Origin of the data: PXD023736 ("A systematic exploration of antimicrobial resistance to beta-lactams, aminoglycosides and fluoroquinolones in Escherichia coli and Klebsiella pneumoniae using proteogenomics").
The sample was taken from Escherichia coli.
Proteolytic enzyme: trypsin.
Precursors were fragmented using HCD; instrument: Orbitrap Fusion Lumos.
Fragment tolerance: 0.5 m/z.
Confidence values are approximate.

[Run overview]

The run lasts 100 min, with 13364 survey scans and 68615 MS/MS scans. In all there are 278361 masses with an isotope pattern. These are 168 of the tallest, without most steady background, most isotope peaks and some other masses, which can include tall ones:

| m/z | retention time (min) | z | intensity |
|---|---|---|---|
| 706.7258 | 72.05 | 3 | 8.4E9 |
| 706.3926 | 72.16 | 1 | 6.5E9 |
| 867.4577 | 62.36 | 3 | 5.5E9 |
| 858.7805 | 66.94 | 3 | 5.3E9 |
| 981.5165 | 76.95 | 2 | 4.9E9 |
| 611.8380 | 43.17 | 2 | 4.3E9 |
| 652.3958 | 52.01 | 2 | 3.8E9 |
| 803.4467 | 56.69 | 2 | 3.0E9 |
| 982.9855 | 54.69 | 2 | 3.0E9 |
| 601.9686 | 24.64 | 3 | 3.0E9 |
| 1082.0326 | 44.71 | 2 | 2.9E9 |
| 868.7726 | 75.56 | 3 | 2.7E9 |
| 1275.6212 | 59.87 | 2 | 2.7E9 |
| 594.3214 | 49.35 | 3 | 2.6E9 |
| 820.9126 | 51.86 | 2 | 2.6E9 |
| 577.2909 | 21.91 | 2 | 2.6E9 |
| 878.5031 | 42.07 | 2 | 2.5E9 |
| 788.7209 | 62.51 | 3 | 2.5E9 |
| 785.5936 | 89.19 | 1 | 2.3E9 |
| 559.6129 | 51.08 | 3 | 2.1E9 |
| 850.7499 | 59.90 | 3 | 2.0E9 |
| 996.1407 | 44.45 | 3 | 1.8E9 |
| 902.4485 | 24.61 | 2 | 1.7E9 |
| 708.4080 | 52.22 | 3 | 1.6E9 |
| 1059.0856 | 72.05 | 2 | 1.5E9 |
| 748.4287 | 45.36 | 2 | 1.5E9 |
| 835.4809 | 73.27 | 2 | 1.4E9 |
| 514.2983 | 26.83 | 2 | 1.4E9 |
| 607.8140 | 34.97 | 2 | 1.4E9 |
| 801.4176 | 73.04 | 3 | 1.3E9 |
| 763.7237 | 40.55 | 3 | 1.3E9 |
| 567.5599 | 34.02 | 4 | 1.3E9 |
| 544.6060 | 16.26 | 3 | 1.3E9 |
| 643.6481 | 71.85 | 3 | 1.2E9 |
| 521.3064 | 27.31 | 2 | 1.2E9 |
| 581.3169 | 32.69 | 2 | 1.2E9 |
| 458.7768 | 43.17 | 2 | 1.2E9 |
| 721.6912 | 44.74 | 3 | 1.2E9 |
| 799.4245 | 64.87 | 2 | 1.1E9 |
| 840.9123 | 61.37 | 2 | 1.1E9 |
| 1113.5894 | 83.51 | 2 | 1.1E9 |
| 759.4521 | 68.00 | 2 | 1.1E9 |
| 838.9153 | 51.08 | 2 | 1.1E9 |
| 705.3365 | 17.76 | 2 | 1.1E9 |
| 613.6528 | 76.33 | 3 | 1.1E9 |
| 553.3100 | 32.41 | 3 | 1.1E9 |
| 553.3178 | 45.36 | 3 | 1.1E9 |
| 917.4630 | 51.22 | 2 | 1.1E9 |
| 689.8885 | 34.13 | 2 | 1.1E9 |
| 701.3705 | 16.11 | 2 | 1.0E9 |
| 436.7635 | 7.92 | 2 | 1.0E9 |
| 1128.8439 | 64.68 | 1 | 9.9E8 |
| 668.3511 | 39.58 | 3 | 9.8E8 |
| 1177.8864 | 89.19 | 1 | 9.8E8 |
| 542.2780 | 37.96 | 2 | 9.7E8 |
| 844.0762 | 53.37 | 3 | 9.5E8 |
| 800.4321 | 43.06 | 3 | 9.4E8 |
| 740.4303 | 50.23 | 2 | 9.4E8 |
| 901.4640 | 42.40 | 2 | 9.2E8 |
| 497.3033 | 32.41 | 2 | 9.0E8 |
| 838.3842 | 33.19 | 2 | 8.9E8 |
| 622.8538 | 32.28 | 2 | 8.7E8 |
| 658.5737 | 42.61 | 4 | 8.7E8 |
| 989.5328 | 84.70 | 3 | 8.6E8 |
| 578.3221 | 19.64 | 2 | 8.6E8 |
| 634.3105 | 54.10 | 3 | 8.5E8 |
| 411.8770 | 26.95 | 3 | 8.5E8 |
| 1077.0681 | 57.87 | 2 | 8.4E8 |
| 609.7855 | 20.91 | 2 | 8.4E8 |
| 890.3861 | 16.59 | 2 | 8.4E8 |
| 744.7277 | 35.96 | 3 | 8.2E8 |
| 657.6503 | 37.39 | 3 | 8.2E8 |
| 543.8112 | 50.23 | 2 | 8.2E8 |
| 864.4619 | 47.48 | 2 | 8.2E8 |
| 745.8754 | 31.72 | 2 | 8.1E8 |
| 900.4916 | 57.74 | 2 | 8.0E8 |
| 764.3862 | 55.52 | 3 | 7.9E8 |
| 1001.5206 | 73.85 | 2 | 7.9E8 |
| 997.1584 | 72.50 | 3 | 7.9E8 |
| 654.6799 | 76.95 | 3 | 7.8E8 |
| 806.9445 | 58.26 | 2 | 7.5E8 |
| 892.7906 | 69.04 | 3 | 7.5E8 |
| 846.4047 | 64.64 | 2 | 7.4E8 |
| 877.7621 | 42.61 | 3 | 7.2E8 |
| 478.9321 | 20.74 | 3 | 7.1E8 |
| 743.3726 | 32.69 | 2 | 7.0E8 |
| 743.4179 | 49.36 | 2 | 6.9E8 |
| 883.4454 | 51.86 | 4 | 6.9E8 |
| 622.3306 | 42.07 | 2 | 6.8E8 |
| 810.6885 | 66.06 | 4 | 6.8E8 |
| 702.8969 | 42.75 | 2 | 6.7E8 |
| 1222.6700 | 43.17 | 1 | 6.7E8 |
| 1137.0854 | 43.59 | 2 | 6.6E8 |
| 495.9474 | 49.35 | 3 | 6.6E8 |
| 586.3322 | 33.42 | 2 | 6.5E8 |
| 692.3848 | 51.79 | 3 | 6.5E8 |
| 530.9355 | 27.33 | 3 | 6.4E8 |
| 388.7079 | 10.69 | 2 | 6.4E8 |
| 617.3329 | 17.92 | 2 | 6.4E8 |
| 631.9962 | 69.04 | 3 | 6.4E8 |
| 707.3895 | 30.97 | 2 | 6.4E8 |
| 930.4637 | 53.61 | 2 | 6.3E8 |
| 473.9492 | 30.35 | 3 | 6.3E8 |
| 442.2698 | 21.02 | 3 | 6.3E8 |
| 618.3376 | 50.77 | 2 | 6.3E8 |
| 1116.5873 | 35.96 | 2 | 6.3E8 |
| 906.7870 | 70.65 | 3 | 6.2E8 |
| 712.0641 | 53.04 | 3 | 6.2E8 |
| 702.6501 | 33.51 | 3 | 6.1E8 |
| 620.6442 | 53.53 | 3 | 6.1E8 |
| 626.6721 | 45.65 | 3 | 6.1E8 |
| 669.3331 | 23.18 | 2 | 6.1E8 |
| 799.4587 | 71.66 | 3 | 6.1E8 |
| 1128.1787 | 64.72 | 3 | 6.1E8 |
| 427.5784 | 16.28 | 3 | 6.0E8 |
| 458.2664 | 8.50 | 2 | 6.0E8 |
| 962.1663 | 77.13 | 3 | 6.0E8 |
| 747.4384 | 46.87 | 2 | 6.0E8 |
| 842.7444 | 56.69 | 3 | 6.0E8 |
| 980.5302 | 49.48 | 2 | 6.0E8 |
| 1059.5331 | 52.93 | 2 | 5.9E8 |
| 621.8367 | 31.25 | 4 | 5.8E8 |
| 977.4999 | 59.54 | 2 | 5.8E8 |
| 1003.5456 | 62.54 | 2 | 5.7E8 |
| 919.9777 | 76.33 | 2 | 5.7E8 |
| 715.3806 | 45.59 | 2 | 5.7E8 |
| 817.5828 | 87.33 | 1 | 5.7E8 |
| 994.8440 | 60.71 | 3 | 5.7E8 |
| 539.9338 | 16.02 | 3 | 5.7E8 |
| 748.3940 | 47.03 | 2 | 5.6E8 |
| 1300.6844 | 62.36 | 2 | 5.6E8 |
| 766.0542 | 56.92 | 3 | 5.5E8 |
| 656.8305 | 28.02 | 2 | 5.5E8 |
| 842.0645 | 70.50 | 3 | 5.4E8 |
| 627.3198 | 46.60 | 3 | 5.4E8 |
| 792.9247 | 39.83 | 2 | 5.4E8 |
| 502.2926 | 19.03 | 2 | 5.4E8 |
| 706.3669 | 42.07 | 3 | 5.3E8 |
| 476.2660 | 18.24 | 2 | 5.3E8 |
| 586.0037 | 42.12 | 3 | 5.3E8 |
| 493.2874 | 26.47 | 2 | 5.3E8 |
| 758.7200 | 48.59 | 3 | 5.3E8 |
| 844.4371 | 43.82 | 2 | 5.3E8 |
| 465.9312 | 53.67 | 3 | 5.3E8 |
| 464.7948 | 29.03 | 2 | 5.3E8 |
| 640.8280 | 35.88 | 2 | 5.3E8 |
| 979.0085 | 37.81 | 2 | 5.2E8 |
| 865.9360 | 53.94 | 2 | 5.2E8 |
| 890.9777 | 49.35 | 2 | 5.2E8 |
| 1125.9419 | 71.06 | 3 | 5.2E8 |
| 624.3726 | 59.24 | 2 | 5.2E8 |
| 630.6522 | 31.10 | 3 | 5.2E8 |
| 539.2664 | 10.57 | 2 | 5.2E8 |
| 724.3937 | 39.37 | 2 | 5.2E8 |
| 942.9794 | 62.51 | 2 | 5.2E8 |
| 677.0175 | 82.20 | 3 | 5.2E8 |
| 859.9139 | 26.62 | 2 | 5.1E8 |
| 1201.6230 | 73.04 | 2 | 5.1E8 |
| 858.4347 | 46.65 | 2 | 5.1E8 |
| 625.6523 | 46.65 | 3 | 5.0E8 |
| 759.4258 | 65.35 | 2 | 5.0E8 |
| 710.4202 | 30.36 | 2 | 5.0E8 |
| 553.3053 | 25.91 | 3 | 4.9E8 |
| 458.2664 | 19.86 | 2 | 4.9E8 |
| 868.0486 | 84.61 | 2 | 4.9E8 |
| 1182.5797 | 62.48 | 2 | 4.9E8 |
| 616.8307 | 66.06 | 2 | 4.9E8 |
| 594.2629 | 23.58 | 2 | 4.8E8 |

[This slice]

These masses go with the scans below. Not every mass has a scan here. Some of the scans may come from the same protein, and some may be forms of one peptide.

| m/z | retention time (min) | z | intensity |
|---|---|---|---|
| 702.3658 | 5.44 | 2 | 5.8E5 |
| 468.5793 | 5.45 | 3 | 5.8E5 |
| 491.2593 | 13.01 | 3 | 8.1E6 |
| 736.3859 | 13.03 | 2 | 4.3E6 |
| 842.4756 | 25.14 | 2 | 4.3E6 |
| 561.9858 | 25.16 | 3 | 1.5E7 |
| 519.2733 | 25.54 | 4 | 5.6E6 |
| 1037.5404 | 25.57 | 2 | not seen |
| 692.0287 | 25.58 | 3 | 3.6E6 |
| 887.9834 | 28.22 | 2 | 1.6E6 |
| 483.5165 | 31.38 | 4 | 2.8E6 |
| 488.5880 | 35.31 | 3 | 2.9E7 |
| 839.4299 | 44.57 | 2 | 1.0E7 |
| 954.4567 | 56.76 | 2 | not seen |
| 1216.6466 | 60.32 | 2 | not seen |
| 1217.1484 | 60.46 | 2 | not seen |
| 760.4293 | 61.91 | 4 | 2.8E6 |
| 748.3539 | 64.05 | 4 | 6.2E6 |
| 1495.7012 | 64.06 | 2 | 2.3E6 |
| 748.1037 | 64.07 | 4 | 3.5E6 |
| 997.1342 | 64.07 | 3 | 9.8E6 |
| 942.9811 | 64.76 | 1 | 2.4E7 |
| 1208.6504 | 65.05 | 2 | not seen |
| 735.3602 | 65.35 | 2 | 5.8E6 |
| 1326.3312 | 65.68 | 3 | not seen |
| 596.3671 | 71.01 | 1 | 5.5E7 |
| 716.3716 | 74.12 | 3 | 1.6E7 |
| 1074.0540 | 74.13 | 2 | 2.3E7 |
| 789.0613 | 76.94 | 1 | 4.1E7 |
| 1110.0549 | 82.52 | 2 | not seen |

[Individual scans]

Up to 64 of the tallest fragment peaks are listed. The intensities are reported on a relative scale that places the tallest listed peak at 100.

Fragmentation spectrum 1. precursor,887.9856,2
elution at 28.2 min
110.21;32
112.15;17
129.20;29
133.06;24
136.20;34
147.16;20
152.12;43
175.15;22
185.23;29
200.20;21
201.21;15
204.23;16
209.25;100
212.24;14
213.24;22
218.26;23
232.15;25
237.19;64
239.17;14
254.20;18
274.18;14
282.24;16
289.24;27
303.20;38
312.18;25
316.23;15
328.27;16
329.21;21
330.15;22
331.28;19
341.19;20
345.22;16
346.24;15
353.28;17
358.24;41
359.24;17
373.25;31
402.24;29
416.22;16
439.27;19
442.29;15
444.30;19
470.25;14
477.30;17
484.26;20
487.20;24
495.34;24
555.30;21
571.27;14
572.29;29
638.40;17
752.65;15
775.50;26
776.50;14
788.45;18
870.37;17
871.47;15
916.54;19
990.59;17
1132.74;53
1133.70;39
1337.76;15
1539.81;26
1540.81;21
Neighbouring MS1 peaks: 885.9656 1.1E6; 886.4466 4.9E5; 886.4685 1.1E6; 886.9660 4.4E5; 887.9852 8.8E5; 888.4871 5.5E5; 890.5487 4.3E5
Plausible peptides: {"VLC(cam)AAQPLSIQVHPNK": "90%"}
Peaks accounted for: imm(H) = 110.21; y1-H2O+ = 129.20; y1+ = 147.16; a2+ = 185.23; b2+ = 213.24; y3-NH3+ = 341.19; a3+ = 345.22; y3+ = 358.24; b3+ = 373.25; a4+ = 416.22; b4+ = 444.30; y4-H2O+ = 477.30; a5+ = 487.20; y4+ = 495.34; y10+ = 1132.74; y10+ 13C = 1133.70

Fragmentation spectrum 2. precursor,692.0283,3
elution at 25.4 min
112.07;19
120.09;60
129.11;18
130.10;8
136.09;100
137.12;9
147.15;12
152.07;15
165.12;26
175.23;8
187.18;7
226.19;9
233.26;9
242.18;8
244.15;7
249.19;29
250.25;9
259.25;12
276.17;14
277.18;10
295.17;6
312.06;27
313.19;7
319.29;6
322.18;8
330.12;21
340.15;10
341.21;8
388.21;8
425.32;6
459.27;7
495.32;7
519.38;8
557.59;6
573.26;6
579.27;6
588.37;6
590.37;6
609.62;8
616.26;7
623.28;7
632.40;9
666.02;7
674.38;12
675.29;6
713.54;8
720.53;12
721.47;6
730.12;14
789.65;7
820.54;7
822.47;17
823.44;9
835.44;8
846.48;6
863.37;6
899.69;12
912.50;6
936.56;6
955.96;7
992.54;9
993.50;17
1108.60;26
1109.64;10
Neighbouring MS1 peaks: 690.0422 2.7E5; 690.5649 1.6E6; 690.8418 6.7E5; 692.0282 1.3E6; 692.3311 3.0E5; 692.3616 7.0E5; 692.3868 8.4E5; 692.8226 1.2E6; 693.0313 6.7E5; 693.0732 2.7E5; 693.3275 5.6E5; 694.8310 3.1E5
Plausible peptides: {"YLSDHPKLQGIAQQNSFK": "99%"}
Peaks accounted for: imm(F) = 120.09; y1-H2O+ = 129.11; imm(Y) = 136.09; y1+ = 147.15; a2+ = 249.19; b2-H2O+ = 259.25; y2-H2O+ = 276.17; y4+ = 495.32; b5+ = 616.26; y5+ = 623.28; b6+ = 713.54; y13++ = 730.12; y7+ = 822.47; y16++ = 899.69; b8-H2O+ = 936.56; y9+ = 992.54

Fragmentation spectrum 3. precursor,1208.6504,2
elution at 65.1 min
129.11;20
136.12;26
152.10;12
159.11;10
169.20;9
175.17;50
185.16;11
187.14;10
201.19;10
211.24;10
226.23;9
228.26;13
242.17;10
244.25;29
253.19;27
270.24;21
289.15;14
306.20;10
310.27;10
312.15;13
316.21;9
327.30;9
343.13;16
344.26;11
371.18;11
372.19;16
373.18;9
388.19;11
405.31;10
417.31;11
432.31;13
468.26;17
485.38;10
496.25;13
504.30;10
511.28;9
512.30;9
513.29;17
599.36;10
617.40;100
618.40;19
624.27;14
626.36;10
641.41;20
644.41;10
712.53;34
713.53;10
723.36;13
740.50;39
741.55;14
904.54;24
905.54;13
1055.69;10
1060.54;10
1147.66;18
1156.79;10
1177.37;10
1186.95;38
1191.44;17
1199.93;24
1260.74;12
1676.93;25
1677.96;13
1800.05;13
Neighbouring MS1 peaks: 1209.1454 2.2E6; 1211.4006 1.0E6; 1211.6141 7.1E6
Plausible peptides: {"LRGWQVPAFTLGGEATDIVVMR": "99%"}
Peaks accounted for: imm(W) = 159.11; y1+ = 175.17; a2+ = 242.17; b2-NH3+ = 253.19; b2+ = 270.24; y2-NH3+ = 289.15; y2+ = 306.20; b3-NH3+ = 310.27; b3+ = 327.30; y3-NH3+ = 388.19; y3+ = 405.31; a4+ = 485.38; b4-NH3+ = 496.25; y4+ = 504.30; b4+ = 513.29; y5-H2O+ = 599.36; y5+ = 617.40; y5+ 13C = 618.40; b5+ = 641.41; a6+ = 712.53; b6-NH3+ = 723.36; b6+ = 740.50; b6+ 13C = 741.55; y8+ = 904.54; y8+ 13C = 905.54; b9+ = 1055.69; y11+ = 1147.66; b10+ = 1156.79; parent-H2O++ = 1199.93; y12+ = 1260.74; y16+ = 1676.93; y16+ 13C = 1677.96; b17+ = 1800.05

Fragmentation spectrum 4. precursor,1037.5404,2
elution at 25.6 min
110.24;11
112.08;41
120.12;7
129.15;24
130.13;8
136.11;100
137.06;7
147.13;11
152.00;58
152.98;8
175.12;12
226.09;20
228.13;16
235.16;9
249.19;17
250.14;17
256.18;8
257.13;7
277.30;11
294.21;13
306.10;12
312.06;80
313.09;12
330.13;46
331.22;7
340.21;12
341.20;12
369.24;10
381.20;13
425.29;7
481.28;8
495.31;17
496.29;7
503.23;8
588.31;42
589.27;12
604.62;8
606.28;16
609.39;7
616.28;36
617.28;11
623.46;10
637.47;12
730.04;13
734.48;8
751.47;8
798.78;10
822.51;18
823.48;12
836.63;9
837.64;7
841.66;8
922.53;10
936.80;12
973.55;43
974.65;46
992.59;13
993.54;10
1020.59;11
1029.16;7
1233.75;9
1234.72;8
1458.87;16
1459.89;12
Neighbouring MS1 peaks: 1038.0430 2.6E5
The same neutral mass as scan 2, at another charge and at about the same time. The peaks in common include that scan's b5+, y1+, y4+, y5+, y7+, y9+ and y13++.
Plausible peptides: {"YLSDHPKLQGIAQQNSFK": "99%"}
Peaks accounted for: imm(H) = 110.24; imm(F) = 120.12; y1-H2O+ = 129.15; y1+ = 147.13; a2+ = 249.19; b2+ = 277.30; y2+ = 294.21; y3+ = 381.20; y4+ = 495.31; y4+ 13C = 496.29; a5+ = 588.31; y5-NH3+ = 606.28; b5+ = 616.28; b5+ 13C = 617.28; y5+ = 623.46; y13++ = 730.04; y6-NH3+ = 734.48; y6+ = 751.47; y14++ = 798.78; y7+ = 822.51; b7+ = 841.66; y9+ = 992.59; y9+ 13C = 993.54; y11+ = 1233.75; y13+ = 1458.87; y13+ 13C = 1459.89

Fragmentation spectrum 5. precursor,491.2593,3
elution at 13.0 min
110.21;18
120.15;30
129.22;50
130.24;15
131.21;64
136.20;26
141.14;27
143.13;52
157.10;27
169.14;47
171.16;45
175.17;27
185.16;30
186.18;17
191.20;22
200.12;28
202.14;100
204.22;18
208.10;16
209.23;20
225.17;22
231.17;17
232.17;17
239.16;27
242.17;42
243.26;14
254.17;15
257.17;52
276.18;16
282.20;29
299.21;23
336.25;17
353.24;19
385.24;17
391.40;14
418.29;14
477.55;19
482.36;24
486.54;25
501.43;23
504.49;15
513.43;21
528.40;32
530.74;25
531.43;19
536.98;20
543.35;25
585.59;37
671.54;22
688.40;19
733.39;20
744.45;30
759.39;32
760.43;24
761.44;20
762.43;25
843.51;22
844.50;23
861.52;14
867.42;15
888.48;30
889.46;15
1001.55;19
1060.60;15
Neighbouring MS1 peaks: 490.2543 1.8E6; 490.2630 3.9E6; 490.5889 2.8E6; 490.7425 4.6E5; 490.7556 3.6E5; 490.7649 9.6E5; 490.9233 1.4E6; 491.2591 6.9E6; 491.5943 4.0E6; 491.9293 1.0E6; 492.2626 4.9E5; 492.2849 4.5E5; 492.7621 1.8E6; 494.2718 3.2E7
Plausible peptides: {"LQGIAQQNSFKHT": "99%"}
Peaks accounted for: imm(H) = 110.21; y2++ = 129.22; b2-NH3+ = 225.17; b2+ = 242.17; y2+ = 257.17; b3+ = 299.21; y3+ = 385.24; b8-H2O++ = 418.29; y9++ = 530.74; y6+ = 733.39; y7+ = 861.52; y9+ = 1060.60

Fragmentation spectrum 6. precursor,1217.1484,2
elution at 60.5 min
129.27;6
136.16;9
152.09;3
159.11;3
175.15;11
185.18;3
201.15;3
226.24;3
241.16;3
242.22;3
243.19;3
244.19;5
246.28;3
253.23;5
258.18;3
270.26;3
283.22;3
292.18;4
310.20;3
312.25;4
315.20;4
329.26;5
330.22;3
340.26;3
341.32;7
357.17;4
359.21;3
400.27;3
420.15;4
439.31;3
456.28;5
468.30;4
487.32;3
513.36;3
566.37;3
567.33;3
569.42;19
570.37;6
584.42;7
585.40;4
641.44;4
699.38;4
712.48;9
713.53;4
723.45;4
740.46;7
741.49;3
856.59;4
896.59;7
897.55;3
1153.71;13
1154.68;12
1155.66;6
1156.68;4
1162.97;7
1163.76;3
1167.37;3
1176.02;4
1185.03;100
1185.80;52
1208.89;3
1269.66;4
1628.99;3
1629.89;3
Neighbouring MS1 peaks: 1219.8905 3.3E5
Plausible peptides: {"LRGWQVPAFTLGGEATDIVVM(ox)R isolated at M+1": "85%"}
Peaks accounted for: imm(W) = 159.11; y1+ = 175.15; b2-NH3+ = 253.23; b2+ = 270.26; b3-NH3+ = 310.20; b4+ = 513.36; b5+ = 641.44; a6+ = 712.48; b6-NH3+ = 723.45; b6+ = 740.46; b6+ 13C = 741.49; y17++ = 896.59; b11+ = 1269.66

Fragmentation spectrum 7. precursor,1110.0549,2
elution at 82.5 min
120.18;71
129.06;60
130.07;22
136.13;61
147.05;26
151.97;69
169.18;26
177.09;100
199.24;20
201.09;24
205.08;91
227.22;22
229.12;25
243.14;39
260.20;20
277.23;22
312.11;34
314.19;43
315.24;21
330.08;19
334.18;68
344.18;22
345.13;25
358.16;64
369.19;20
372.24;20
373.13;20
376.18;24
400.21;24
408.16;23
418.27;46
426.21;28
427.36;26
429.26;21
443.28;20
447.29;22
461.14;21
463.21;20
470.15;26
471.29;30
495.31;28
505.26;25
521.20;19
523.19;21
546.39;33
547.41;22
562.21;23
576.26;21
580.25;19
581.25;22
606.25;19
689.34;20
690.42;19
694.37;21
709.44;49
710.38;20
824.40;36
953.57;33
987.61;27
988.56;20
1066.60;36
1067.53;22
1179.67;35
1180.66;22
Plausible peptides: {"GFEMDFAELLLEDYKASLK": "99%"}
Peaks accounted for: imm(F) = 120.18; y1-H2O+ = 129.06; imm(Y) = 136.13; y1+ = 147.05; a2+ = 177.09; b2+ = 205.08; y2-NH3+ = 243.14; y2+ = 260.20; b3+ = 334.18; y4+ = 418.27; y5+ = 546.39; b5-H2O+ = 562.21; b5+ = 580.25; y6+ = 709.44; y6+ 13C = 710.38; y7+ = 824.40; y8+ = 953.57; y9+ = 1066.60; y9+ 13C = 1067.53; y10+ = 1179.67; y10+ 13C = 1180.66

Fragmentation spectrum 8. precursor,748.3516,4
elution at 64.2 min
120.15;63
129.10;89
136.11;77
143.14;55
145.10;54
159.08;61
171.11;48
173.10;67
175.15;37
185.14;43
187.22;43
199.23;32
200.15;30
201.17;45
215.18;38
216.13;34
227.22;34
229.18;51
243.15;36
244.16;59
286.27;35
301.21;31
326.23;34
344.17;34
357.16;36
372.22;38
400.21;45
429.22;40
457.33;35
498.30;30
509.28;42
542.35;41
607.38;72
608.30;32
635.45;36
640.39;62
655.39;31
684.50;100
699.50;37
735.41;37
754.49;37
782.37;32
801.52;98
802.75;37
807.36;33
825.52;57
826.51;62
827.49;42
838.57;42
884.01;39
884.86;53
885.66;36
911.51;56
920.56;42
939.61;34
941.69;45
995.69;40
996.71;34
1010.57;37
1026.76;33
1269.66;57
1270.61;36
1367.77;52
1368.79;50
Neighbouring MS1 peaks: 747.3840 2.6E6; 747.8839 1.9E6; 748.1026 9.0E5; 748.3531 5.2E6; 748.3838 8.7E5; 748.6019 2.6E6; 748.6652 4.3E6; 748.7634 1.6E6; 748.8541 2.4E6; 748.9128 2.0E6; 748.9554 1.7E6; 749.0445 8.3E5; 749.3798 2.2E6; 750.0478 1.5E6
Plausible peptides: {"TALTELYGMENPSSQPMAELWMGAHPK isolated at M+1": "50%", "TALTELYGMEN(deam)PSSQPMAELWMGAHPK": "35%"}
Fragments explained for the leading candidate: imm(Y) = 136.11; a2+ = 145.10; imm(W) = 159.08; b2+ = 173.10; y2+ = 244.16; b3+ = 286.27; y5+ = 509.28; y6+ = 640.39; y7+ = 826.51; y7+ 13C = 827.49; y16++ = 884.01; y8+ = 939.61; b23++ = 1269.66; y12+ = 1367.77; y12+ 13C = 1368.79

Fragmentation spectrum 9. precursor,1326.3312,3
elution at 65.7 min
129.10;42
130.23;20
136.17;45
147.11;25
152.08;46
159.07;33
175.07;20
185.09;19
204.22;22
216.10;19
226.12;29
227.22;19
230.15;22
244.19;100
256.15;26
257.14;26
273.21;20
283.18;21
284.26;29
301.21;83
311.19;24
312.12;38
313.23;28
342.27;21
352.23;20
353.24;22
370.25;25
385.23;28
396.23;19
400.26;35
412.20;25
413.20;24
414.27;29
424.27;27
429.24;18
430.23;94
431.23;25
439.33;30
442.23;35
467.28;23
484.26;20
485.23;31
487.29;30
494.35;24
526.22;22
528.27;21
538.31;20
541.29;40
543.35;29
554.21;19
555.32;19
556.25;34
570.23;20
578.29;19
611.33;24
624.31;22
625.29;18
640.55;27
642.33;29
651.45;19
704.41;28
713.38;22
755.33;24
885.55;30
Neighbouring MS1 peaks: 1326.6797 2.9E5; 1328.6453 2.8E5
Plausible peptides: no confident match

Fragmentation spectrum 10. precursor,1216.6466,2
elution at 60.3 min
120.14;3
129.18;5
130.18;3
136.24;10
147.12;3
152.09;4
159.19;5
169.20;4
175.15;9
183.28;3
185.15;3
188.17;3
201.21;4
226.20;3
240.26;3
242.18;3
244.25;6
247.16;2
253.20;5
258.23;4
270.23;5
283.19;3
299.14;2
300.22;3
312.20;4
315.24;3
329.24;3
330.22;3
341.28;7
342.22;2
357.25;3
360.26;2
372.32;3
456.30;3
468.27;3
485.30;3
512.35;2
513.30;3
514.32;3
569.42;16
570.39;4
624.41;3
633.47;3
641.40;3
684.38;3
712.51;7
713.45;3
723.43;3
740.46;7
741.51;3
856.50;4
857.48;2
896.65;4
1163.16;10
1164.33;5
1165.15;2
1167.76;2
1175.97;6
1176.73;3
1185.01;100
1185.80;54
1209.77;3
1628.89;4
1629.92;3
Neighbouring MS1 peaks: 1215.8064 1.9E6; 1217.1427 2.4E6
Compared with scan 3, the neutral mass is about 15.99 Da heavier. Shared peaks include scan 3's b2+, b4+, b5+, b6+ and y1+. Shifted by that mass: that scan's y5+ to 633.47.
Plausible peptides: {"LRGWQVPAFTLGGEATDIVVM(ox)R": "90%"}
Peaks accounted for: imm(F) = 120.14; imm(W) = 159.19; y1+ = 175.15; a2+ = 242.18; b2-NH3+ = 253.20; b2+ = 270.23; a3+ = 299.14; a4+ = 485.30; b4+ = 513.30; b5-NH3+ = 624.41; y5+ = 633.47; b5+ = 641.40; a6+ = 712.51; b6-NH3+ = 723.43; b6+ = 740.46; b6+ 13C = 741.51; y17++ = 896.65

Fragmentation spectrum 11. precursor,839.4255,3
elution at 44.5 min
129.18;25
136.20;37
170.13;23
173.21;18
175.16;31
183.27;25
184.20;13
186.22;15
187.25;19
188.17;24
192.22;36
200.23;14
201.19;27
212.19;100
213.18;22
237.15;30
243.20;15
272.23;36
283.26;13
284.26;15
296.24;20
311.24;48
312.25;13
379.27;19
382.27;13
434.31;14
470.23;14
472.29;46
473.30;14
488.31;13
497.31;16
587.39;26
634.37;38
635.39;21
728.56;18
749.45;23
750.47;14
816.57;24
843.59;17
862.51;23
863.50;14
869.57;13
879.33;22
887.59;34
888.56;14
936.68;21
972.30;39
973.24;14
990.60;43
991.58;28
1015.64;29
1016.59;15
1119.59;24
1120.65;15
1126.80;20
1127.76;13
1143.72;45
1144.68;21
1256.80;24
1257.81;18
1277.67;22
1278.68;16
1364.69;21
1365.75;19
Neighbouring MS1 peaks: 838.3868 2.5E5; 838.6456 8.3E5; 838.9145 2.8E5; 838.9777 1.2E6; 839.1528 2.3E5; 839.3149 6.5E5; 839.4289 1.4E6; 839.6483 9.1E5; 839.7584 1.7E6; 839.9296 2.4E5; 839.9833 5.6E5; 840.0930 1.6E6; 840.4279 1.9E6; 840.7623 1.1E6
Plausible peptides: unassigned

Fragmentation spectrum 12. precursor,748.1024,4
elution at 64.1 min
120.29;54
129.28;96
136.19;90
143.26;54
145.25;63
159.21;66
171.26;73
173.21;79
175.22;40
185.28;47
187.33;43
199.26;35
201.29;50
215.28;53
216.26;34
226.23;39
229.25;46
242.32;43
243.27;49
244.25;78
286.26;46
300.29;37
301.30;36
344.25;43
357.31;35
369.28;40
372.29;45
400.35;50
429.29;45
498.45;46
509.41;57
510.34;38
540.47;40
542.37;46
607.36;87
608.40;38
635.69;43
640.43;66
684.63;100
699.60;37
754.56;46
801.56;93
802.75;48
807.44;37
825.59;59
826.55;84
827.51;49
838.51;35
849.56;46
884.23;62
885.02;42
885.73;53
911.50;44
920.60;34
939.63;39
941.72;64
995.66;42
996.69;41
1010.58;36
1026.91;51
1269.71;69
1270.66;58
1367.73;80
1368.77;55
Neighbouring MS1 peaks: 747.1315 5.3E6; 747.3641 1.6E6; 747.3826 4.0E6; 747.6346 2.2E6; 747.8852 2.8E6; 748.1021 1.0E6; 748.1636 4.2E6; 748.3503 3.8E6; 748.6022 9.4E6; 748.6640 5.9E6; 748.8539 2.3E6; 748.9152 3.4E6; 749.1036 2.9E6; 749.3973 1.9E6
Plausible peptides: {"TALTELYGMENPSSQPMAELWMGAHPK": "99%"}
Peaks accounted for: imm(Y) = 136.19; a2+ = 145.25; imm(W) = 159.21; b2+ = 173.21; y2-H2O+ = 226.23; y2+ = 244.25; b3+ = 286.26; b4-H2O+ = 369.28; y5+ = 509.41; y6+ = 640.43; y7+ = 826.55; y7+ 13C = 827.51; b8+ = 849.56; y16++ = 884.23; y8+ = 939.63; b23++ = 1269.71; y11+ = 1270.66; y12+ = 1367.73; y12+ 13C = 1368.77

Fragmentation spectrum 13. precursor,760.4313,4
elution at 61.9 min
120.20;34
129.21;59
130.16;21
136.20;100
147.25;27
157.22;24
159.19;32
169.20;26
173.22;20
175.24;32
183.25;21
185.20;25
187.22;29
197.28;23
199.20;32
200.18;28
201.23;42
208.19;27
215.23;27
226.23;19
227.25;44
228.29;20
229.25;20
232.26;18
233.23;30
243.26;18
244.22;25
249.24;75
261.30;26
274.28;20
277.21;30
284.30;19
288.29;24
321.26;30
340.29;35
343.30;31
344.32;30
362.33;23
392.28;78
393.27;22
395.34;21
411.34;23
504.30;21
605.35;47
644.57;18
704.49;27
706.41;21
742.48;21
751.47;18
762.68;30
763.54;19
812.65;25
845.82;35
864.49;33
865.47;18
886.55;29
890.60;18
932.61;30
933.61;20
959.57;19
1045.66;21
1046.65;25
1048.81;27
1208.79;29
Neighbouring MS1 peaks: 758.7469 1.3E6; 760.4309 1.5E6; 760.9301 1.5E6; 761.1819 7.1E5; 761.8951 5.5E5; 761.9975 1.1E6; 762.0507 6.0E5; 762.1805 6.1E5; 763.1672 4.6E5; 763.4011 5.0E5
Plausible peptides: {"YIDIPELVANVKFEAKPANQLLTQPVK": "90%"}
Peaks accounted for: imm(F) = 120.20; y1-H2O+ = 129.21; imm(Y) = 136.20; y1+ = 147.25; y2-NH3+ = 229.25; a2+ = 249.24; b2+ = 277.21; y3+ = 343.30; b3+ = 392.28; b3+ 13C = 393.27; y13++ = 704.49; y23+++ = 845.82; y11+ = 1208.79

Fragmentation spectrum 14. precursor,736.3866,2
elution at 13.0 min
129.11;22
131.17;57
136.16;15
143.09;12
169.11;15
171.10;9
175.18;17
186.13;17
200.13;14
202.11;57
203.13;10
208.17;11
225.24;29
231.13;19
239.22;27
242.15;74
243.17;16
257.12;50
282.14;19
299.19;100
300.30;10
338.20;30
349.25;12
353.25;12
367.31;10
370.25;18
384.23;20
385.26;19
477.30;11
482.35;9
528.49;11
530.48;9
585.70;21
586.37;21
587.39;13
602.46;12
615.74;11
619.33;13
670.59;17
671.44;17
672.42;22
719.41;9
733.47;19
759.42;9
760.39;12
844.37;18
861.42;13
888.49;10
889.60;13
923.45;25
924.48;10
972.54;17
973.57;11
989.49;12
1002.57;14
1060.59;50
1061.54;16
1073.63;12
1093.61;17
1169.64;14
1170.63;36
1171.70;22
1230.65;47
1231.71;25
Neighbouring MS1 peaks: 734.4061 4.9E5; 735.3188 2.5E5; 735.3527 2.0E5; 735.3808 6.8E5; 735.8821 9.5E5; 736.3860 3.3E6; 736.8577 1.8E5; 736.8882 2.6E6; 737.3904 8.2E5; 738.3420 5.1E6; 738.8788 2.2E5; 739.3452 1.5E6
The same neutral mass as scan 5, in a different charge state and at about the same time. Shared peaks include scan 5's b2+, b3+, y2+, y3+, y6+, y7+ and y9+.
Plausible peptides: {"LQGIAQQNSFKHT": "99%"}
Peaks accounted for: b2-NH3+ = 225.24; b2+ = 242.15; y2+ = 257.12; b3-NH3+ = 282.14; b3+ = 299.19; y6++ or y3-H2O+ = 367.31; a4+ = 384.23; y3+ = 385.26; y5+ = 619.33; y6+ = 733.47; y7+ = 861.42; b9-NH3+ = 923.45; b9-NH3+ 13C = 924.48; y8+ = 989.49; y9+ = 1060.59; y9+ 13C = 1061.54; y11+ = 1230.65; y11+ 13C = 1231.71

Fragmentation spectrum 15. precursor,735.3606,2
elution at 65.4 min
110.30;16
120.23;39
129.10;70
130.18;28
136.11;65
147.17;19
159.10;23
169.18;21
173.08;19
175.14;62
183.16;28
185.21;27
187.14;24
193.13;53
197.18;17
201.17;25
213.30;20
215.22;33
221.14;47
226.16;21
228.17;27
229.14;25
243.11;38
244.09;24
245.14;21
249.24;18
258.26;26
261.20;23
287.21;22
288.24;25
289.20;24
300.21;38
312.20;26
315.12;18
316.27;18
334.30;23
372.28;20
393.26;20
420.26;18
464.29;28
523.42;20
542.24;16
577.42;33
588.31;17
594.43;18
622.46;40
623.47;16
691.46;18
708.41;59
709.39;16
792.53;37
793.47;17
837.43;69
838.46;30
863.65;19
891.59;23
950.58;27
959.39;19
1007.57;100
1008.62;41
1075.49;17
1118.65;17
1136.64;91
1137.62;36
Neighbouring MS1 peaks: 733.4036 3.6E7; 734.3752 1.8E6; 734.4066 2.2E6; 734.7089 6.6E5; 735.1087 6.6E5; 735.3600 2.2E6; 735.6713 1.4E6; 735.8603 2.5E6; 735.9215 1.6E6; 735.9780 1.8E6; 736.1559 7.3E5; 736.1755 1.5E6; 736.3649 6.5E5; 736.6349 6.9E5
Plausible peptides: {"GYIEGLEMLASMR": "99%"}
Peaks accounted for: imm(Y) = 136.11; y1+ = 175.14; a2+ = 193.13; b2+ = 221.14; y2-H2O+ = 288.24; b3+ = 334.30; y3+ = 393.26; y4+ = 464.29; y5+ = 577.42; y6+ = 708.41; y6+ 13C = 709.39; y7+ = 837.43; y7+ 13C = 838.46; y8+ = 950.58; y9+ = 1007.57; y9+ 13C = 1008.62; y10+ = 1136.64; y10+ 13C = 1137.62

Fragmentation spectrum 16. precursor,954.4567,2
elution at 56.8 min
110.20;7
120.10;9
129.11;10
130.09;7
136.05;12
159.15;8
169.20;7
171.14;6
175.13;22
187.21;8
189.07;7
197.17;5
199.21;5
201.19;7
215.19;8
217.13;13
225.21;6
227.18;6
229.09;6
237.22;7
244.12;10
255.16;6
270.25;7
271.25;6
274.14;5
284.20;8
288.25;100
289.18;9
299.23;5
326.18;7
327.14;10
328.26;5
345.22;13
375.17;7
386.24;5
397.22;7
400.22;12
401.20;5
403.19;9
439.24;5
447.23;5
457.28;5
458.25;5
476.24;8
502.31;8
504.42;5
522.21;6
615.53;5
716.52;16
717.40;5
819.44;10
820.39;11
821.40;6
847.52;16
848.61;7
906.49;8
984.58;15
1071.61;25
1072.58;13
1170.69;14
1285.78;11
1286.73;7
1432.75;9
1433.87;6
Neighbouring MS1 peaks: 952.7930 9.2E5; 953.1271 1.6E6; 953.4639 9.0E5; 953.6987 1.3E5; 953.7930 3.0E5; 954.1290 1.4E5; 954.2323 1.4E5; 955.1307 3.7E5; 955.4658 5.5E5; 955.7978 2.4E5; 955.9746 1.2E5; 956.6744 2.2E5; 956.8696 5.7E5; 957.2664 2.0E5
Plausible peptides: {"TDAGMFDVSHMTIVDLR": "99%"}
Peaks accounted for: imm(H) = 110.20; imm(F) = 120.10; y1+ = 175.13; a2+ = 189.07; b2-H2O+ = 199.21; b2+ = 217.13; y2+ = 288.25; b4-H2O+ = 327.14; b4+ = 345.22; y3-NH3+ = 386.24; y3+ = 403.19; b5-H2O+ = 458.25; b5+ = 476.24; y4+ = 502.31; y5+ = 615.53; y6+ = 716.52; y6+ 13C = 717.40; b8-H2O+ = 819.44; b8-NH3+ = 820.39; b8-NH3+ 13C = 821.40; y7+ = 847.52; y7+ 13C = 848.61; b9-H2O+ = 906.49; y8+ = 984.58; y9+ = 1071.61; y9+ 13C = 1072.58; y10+ = 1170.69; y11+ = 1285.78; y11+ 13C = 1286.73; y12+ = 1432.75; y12+ 13C = 1433.87

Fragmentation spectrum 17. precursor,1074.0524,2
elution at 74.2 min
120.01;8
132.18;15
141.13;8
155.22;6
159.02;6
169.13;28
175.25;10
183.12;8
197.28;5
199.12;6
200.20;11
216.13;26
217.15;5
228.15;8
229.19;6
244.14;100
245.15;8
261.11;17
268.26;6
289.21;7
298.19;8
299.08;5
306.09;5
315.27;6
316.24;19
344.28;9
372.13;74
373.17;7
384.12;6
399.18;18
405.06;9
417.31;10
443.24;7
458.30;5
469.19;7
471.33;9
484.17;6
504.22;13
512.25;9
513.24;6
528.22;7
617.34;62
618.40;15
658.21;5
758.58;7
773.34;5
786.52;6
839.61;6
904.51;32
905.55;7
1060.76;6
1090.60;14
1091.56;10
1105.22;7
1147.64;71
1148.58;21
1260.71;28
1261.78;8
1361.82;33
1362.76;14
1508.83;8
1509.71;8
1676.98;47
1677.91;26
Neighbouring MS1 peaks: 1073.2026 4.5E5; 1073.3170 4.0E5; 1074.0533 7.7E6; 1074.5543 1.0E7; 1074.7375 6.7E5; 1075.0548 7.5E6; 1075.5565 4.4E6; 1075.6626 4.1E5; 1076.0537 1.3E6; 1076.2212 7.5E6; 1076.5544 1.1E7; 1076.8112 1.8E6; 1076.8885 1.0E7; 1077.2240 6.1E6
Relative to scan 3, this peptide measures about 269.20 Da lighter. Shared peaks include scan 3's y2+, y3+, y4+, y5+, y8+, y11+, y12+ and y16+. Shifted by that mass: that scan's b4+ to 244.14 (b2+ here), b5+ to 372.13 (b3+ here), b6+ to 471.33 (b4+ here), b9+ to 786.52 (b7+ here).
Plausible peptides: {"GWQVPAFTLGGEATDIVVMR": "99%"}
Peaks accounted for: imm(F) = 120.01; imm(W) = 159.02; y1+ = 175.25; a2+ = 216.13; b2+ = 244.14; y2-NH3+ = 289.21; y2+ = 306.09; a3+ = 344.28; b3+ = 372.13; b3+ 13C = 373.17; y3+ = 405.06; a4+ = 443.24; b4+ = 471.33; y4+ = 504.22; y5+ = 617.34; y5+ 13C = 618.40; a7+ = 758.58; b7+ = 786.52; y8+ = 904.51; y8+ 13C = 905.55; y10+ = 1090.60; y10+ 13C = 1091.56; y11+ = 1147.64; y11+ 13C = 1148.58; y12+ = 1260.71; y12+ 13C = 1261.78; y13+ = 1361.82; y13+ 13C = 1362.76; y14+ = 1508.83; y14+ 13C = 1509.71; y16+ = 1676.98; y16+ 13C = 1677.91

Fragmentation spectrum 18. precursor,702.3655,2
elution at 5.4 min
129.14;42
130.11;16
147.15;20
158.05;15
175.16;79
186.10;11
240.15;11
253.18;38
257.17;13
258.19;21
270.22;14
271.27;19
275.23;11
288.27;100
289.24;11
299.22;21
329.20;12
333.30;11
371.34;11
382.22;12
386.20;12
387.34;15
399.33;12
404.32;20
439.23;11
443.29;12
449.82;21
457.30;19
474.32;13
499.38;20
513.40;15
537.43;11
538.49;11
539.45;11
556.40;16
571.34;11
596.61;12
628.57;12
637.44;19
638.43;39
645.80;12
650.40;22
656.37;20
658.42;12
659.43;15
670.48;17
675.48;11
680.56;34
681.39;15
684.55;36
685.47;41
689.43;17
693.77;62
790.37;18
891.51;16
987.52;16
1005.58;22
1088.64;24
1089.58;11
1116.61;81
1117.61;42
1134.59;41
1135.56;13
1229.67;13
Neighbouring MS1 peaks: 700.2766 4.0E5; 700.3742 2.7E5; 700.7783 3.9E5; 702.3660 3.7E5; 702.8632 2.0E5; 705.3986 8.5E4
Plausible peptides: {"LRENTTSQGEIR": "99%"}
Peaks accounted for: y1+ = 175.16; b2-NH3+ = 253.18; b2+ = 270.22; y2-NH3+ = 271.27; y2+ = 288.27; a3+ = 371.34; b3-NH3+ = 382.22; b3+ = 399.33; y4-NH3+ = 457.30; y4+ = 474.32; b4+ = 513.40; y6+ = 689.43; parent-H2O++ = 693.77; y7+ = 790.37; y8+ = 891.51; b9+ = 987.52; y9+ = 1005.58; b10+ = 1116.61; b10+ 13C = 1117.61; y10+ = 1134.59; y10+ 13C = 1135.56; b11+ = 1229.67

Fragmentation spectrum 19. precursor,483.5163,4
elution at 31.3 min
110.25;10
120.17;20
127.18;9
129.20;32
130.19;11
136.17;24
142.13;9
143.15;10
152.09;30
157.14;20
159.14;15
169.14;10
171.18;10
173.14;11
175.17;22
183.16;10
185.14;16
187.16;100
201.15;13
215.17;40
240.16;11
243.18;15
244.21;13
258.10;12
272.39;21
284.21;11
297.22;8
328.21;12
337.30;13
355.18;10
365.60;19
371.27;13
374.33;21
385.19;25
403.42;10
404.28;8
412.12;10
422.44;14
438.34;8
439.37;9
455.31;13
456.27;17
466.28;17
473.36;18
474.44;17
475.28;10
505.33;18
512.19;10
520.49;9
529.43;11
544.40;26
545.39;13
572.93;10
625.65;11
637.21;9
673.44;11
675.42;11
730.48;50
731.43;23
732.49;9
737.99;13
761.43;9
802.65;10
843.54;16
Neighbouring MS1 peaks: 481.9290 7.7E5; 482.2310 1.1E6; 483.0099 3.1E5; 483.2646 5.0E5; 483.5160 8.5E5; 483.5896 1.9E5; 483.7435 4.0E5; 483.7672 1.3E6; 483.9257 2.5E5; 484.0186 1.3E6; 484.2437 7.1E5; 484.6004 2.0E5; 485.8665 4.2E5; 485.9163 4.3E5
Plausible peptides: {"DVIESDKSTLLGEAVAKR": "99%"}
Peaks accounted for: y1-H2O+ = 157.14; y1+ = 175.17; a2+ = 187.16; b2+ = 215.17; b3+ = 328.21; y3+ = 374.33; y4-H2O+ = 455.31; y4+ = 473.36; y10++ = 529.43; y5+ = 544.40; y11++ = 572.93; y12++ = 637.21; y6+ = 673.44; y7+ = 730.48; y7+ 13C = 731.43; y14++ = 737.99; y15++ = 802.65; y8+ = 843.54

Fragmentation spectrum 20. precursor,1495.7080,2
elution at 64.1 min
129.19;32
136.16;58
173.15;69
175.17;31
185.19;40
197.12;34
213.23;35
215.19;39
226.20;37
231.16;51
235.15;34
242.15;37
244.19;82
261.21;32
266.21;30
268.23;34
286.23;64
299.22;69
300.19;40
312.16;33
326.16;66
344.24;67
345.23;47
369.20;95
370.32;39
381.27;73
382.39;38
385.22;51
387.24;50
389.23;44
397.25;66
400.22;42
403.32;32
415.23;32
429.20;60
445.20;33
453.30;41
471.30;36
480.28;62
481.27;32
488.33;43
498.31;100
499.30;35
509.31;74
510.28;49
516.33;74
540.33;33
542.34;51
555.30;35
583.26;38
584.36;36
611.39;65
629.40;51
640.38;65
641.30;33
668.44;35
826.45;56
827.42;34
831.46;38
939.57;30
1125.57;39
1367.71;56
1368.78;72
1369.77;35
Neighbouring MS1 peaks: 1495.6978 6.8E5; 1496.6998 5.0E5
Plausible peptides: {"TALTELYGMENPSSQPMAELWMGAHPK isolated at M+1": "90%"}
Peaks accounted for: y1-H2O+ = 129.19; imm(Y) = 136.16; b2+ = 173.15; y2-H2O+ = 226.20; y2+ = 244.19; b3-H2O+ = 268.23; b3+ = 286.23; y3+ = 381.27; b4+ = 387.24; b5-H2O+ = 498.31; b5-H2O+ 13C = 499.30; y5+ = 509.31; b5+ = 516.33; b6-H2O+ = 611.39; b6+ = 629.40; y6+ = 640.38; y6+ 13C = 641.30; y7+ = 826.45; y7+ 13C = 827.42; b8-H2O+ = 831.46; y8+ = 939.57; y12+ = 1367.71

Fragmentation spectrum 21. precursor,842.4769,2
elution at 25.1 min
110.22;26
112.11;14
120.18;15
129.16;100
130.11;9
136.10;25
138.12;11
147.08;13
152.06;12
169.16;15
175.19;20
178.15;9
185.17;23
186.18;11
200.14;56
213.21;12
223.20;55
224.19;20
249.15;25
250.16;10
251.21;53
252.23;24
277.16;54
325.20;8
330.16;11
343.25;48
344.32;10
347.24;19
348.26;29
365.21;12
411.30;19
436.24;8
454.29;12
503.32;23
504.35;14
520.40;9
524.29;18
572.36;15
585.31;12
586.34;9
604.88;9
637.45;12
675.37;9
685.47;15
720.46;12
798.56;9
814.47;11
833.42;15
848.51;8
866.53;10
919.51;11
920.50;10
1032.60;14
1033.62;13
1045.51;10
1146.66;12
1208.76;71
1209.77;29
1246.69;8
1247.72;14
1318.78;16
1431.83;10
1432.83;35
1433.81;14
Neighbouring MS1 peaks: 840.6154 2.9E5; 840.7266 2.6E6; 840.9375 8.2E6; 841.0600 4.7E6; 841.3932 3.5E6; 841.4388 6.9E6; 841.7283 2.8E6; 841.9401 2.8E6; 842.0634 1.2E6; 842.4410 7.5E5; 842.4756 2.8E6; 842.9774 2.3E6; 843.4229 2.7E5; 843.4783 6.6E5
Against scan 13, the neutral mass is about 1354.76 Da lighter. Shared peaks include that scan's y1+, y3+ and y11+.
Plausible peptides: {"FEAKPANQLLTQPVK": "99%"}
Peaks accounted for: y1-H2O+ = 129.16; y1+ = 147.08; a2+ = 249.15; b2+ = 277.16; y3-H2O+ = 325.20; b3-H2O+ = 330.16; y3+ = 343.25; b3+ = 348.26; y4-NH3+ = 454.29; y5+ = 572.36; y11++ = 604.88; y6+ = 685.47; y7+ = 798.56; parent-H2O++ = 833.42; y11+ = 1208.76; y11+ 13C = 1209.77; y12-H2O+ = 1318.78

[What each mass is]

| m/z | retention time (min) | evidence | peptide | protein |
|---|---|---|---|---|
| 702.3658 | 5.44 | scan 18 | LRENTTSQGEIR | sbcC |
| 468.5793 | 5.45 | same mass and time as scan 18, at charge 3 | LRENTTSQGEIR | sbcC |
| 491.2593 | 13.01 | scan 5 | LQGIAQQNSFKHT | gadB (or a close relative) |
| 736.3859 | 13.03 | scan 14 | LQGIAQQNSFKHT | gadB (or a close relative) |
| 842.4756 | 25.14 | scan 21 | FEAKPANQLLTQPVK | manA |
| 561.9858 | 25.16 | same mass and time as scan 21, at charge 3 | FEAKPANQLLTQPVK | manA |
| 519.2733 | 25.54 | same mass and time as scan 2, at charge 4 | YLSDHPKLQGIAQQNSFK | gadB (or a close relative) |
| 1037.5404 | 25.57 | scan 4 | YLSDHPKLQGIAQQNSFK | gadB (or a close relative) |
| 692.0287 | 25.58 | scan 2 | YLSDHPKLQGIAQQNSFK | gadB (or a close relative) |
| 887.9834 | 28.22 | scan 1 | VLC(cam)AAQPLSIQVHPNK | manA |
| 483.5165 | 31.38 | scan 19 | DVIESDKSTLLGEAVAKR | manA |
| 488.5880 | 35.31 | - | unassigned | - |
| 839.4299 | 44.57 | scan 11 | unassigned | - |
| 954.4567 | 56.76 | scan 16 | TDAGMFDVSHMTIVDLR | gcvT |
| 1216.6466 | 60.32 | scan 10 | LRGWQVPAFTLGGEATDIVVM(ox)R | gadB (or a close relative) |
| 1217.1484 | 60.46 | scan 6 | LRGWQVPAFTLGGEATDIVVM(ox)R isolated at M+1 | gadB (or a close relative) |
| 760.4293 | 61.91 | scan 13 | YIDIPELVANVKFEAKPANQLLTQPVK | manA |
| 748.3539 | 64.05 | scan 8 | TALTELYGMENPSSQPMAELWMGAHPK isolated at M+1 (modification uncertain) | manA |
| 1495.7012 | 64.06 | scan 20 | TALTELYGMENPSSQPMAELWMGAHPK isolated at M+1 | manA |
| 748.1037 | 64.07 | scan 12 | TALTELYGMENPSSQPMAELWMGAHPK | manA |
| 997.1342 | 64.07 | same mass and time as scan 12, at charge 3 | TALTELYGMENPSSQPMAELWMGAHPK | manA |
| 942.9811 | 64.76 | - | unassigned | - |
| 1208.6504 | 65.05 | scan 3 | LRGWQVPAFTLGGEATDIVVMR | gadB (or a close relative) |
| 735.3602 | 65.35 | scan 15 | GYIEGLEMLASMR | alaA |
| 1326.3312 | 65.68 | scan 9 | unassigned | - |
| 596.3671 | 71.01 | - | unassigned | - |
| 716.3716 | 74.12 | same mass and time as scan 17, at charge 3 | GWQVPAFTLGGEATDIVVMR | gadB (or a close relative) |
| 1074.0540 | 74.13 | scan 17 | GWQVPAFTLGGEATDIVVMR | gadB (or a close relative) |
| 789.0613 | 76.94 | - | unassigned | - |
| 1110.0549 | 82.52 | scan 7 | GFEMDFAELLLEDYKASLK | gadB (or a close relative) |

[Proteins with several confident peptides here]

- Scans 1, 8, 12, 13, 19, 20 and 21: 5 peptides of Mannose-6-phosphate isomerase (manA, P00946). These scans cover residues 17-43, 60-77, 87-102 and 281-307 of its 391 residues.
- Scans 2, 3, 4, 5, 6, 7, 10, 14 and 17: 5 peptides of Glutamate decarboxylase beta (gadB, P69911). These scans cover residues 401-422 and 428-466 of its 466 residues. Each could also come from a close relative.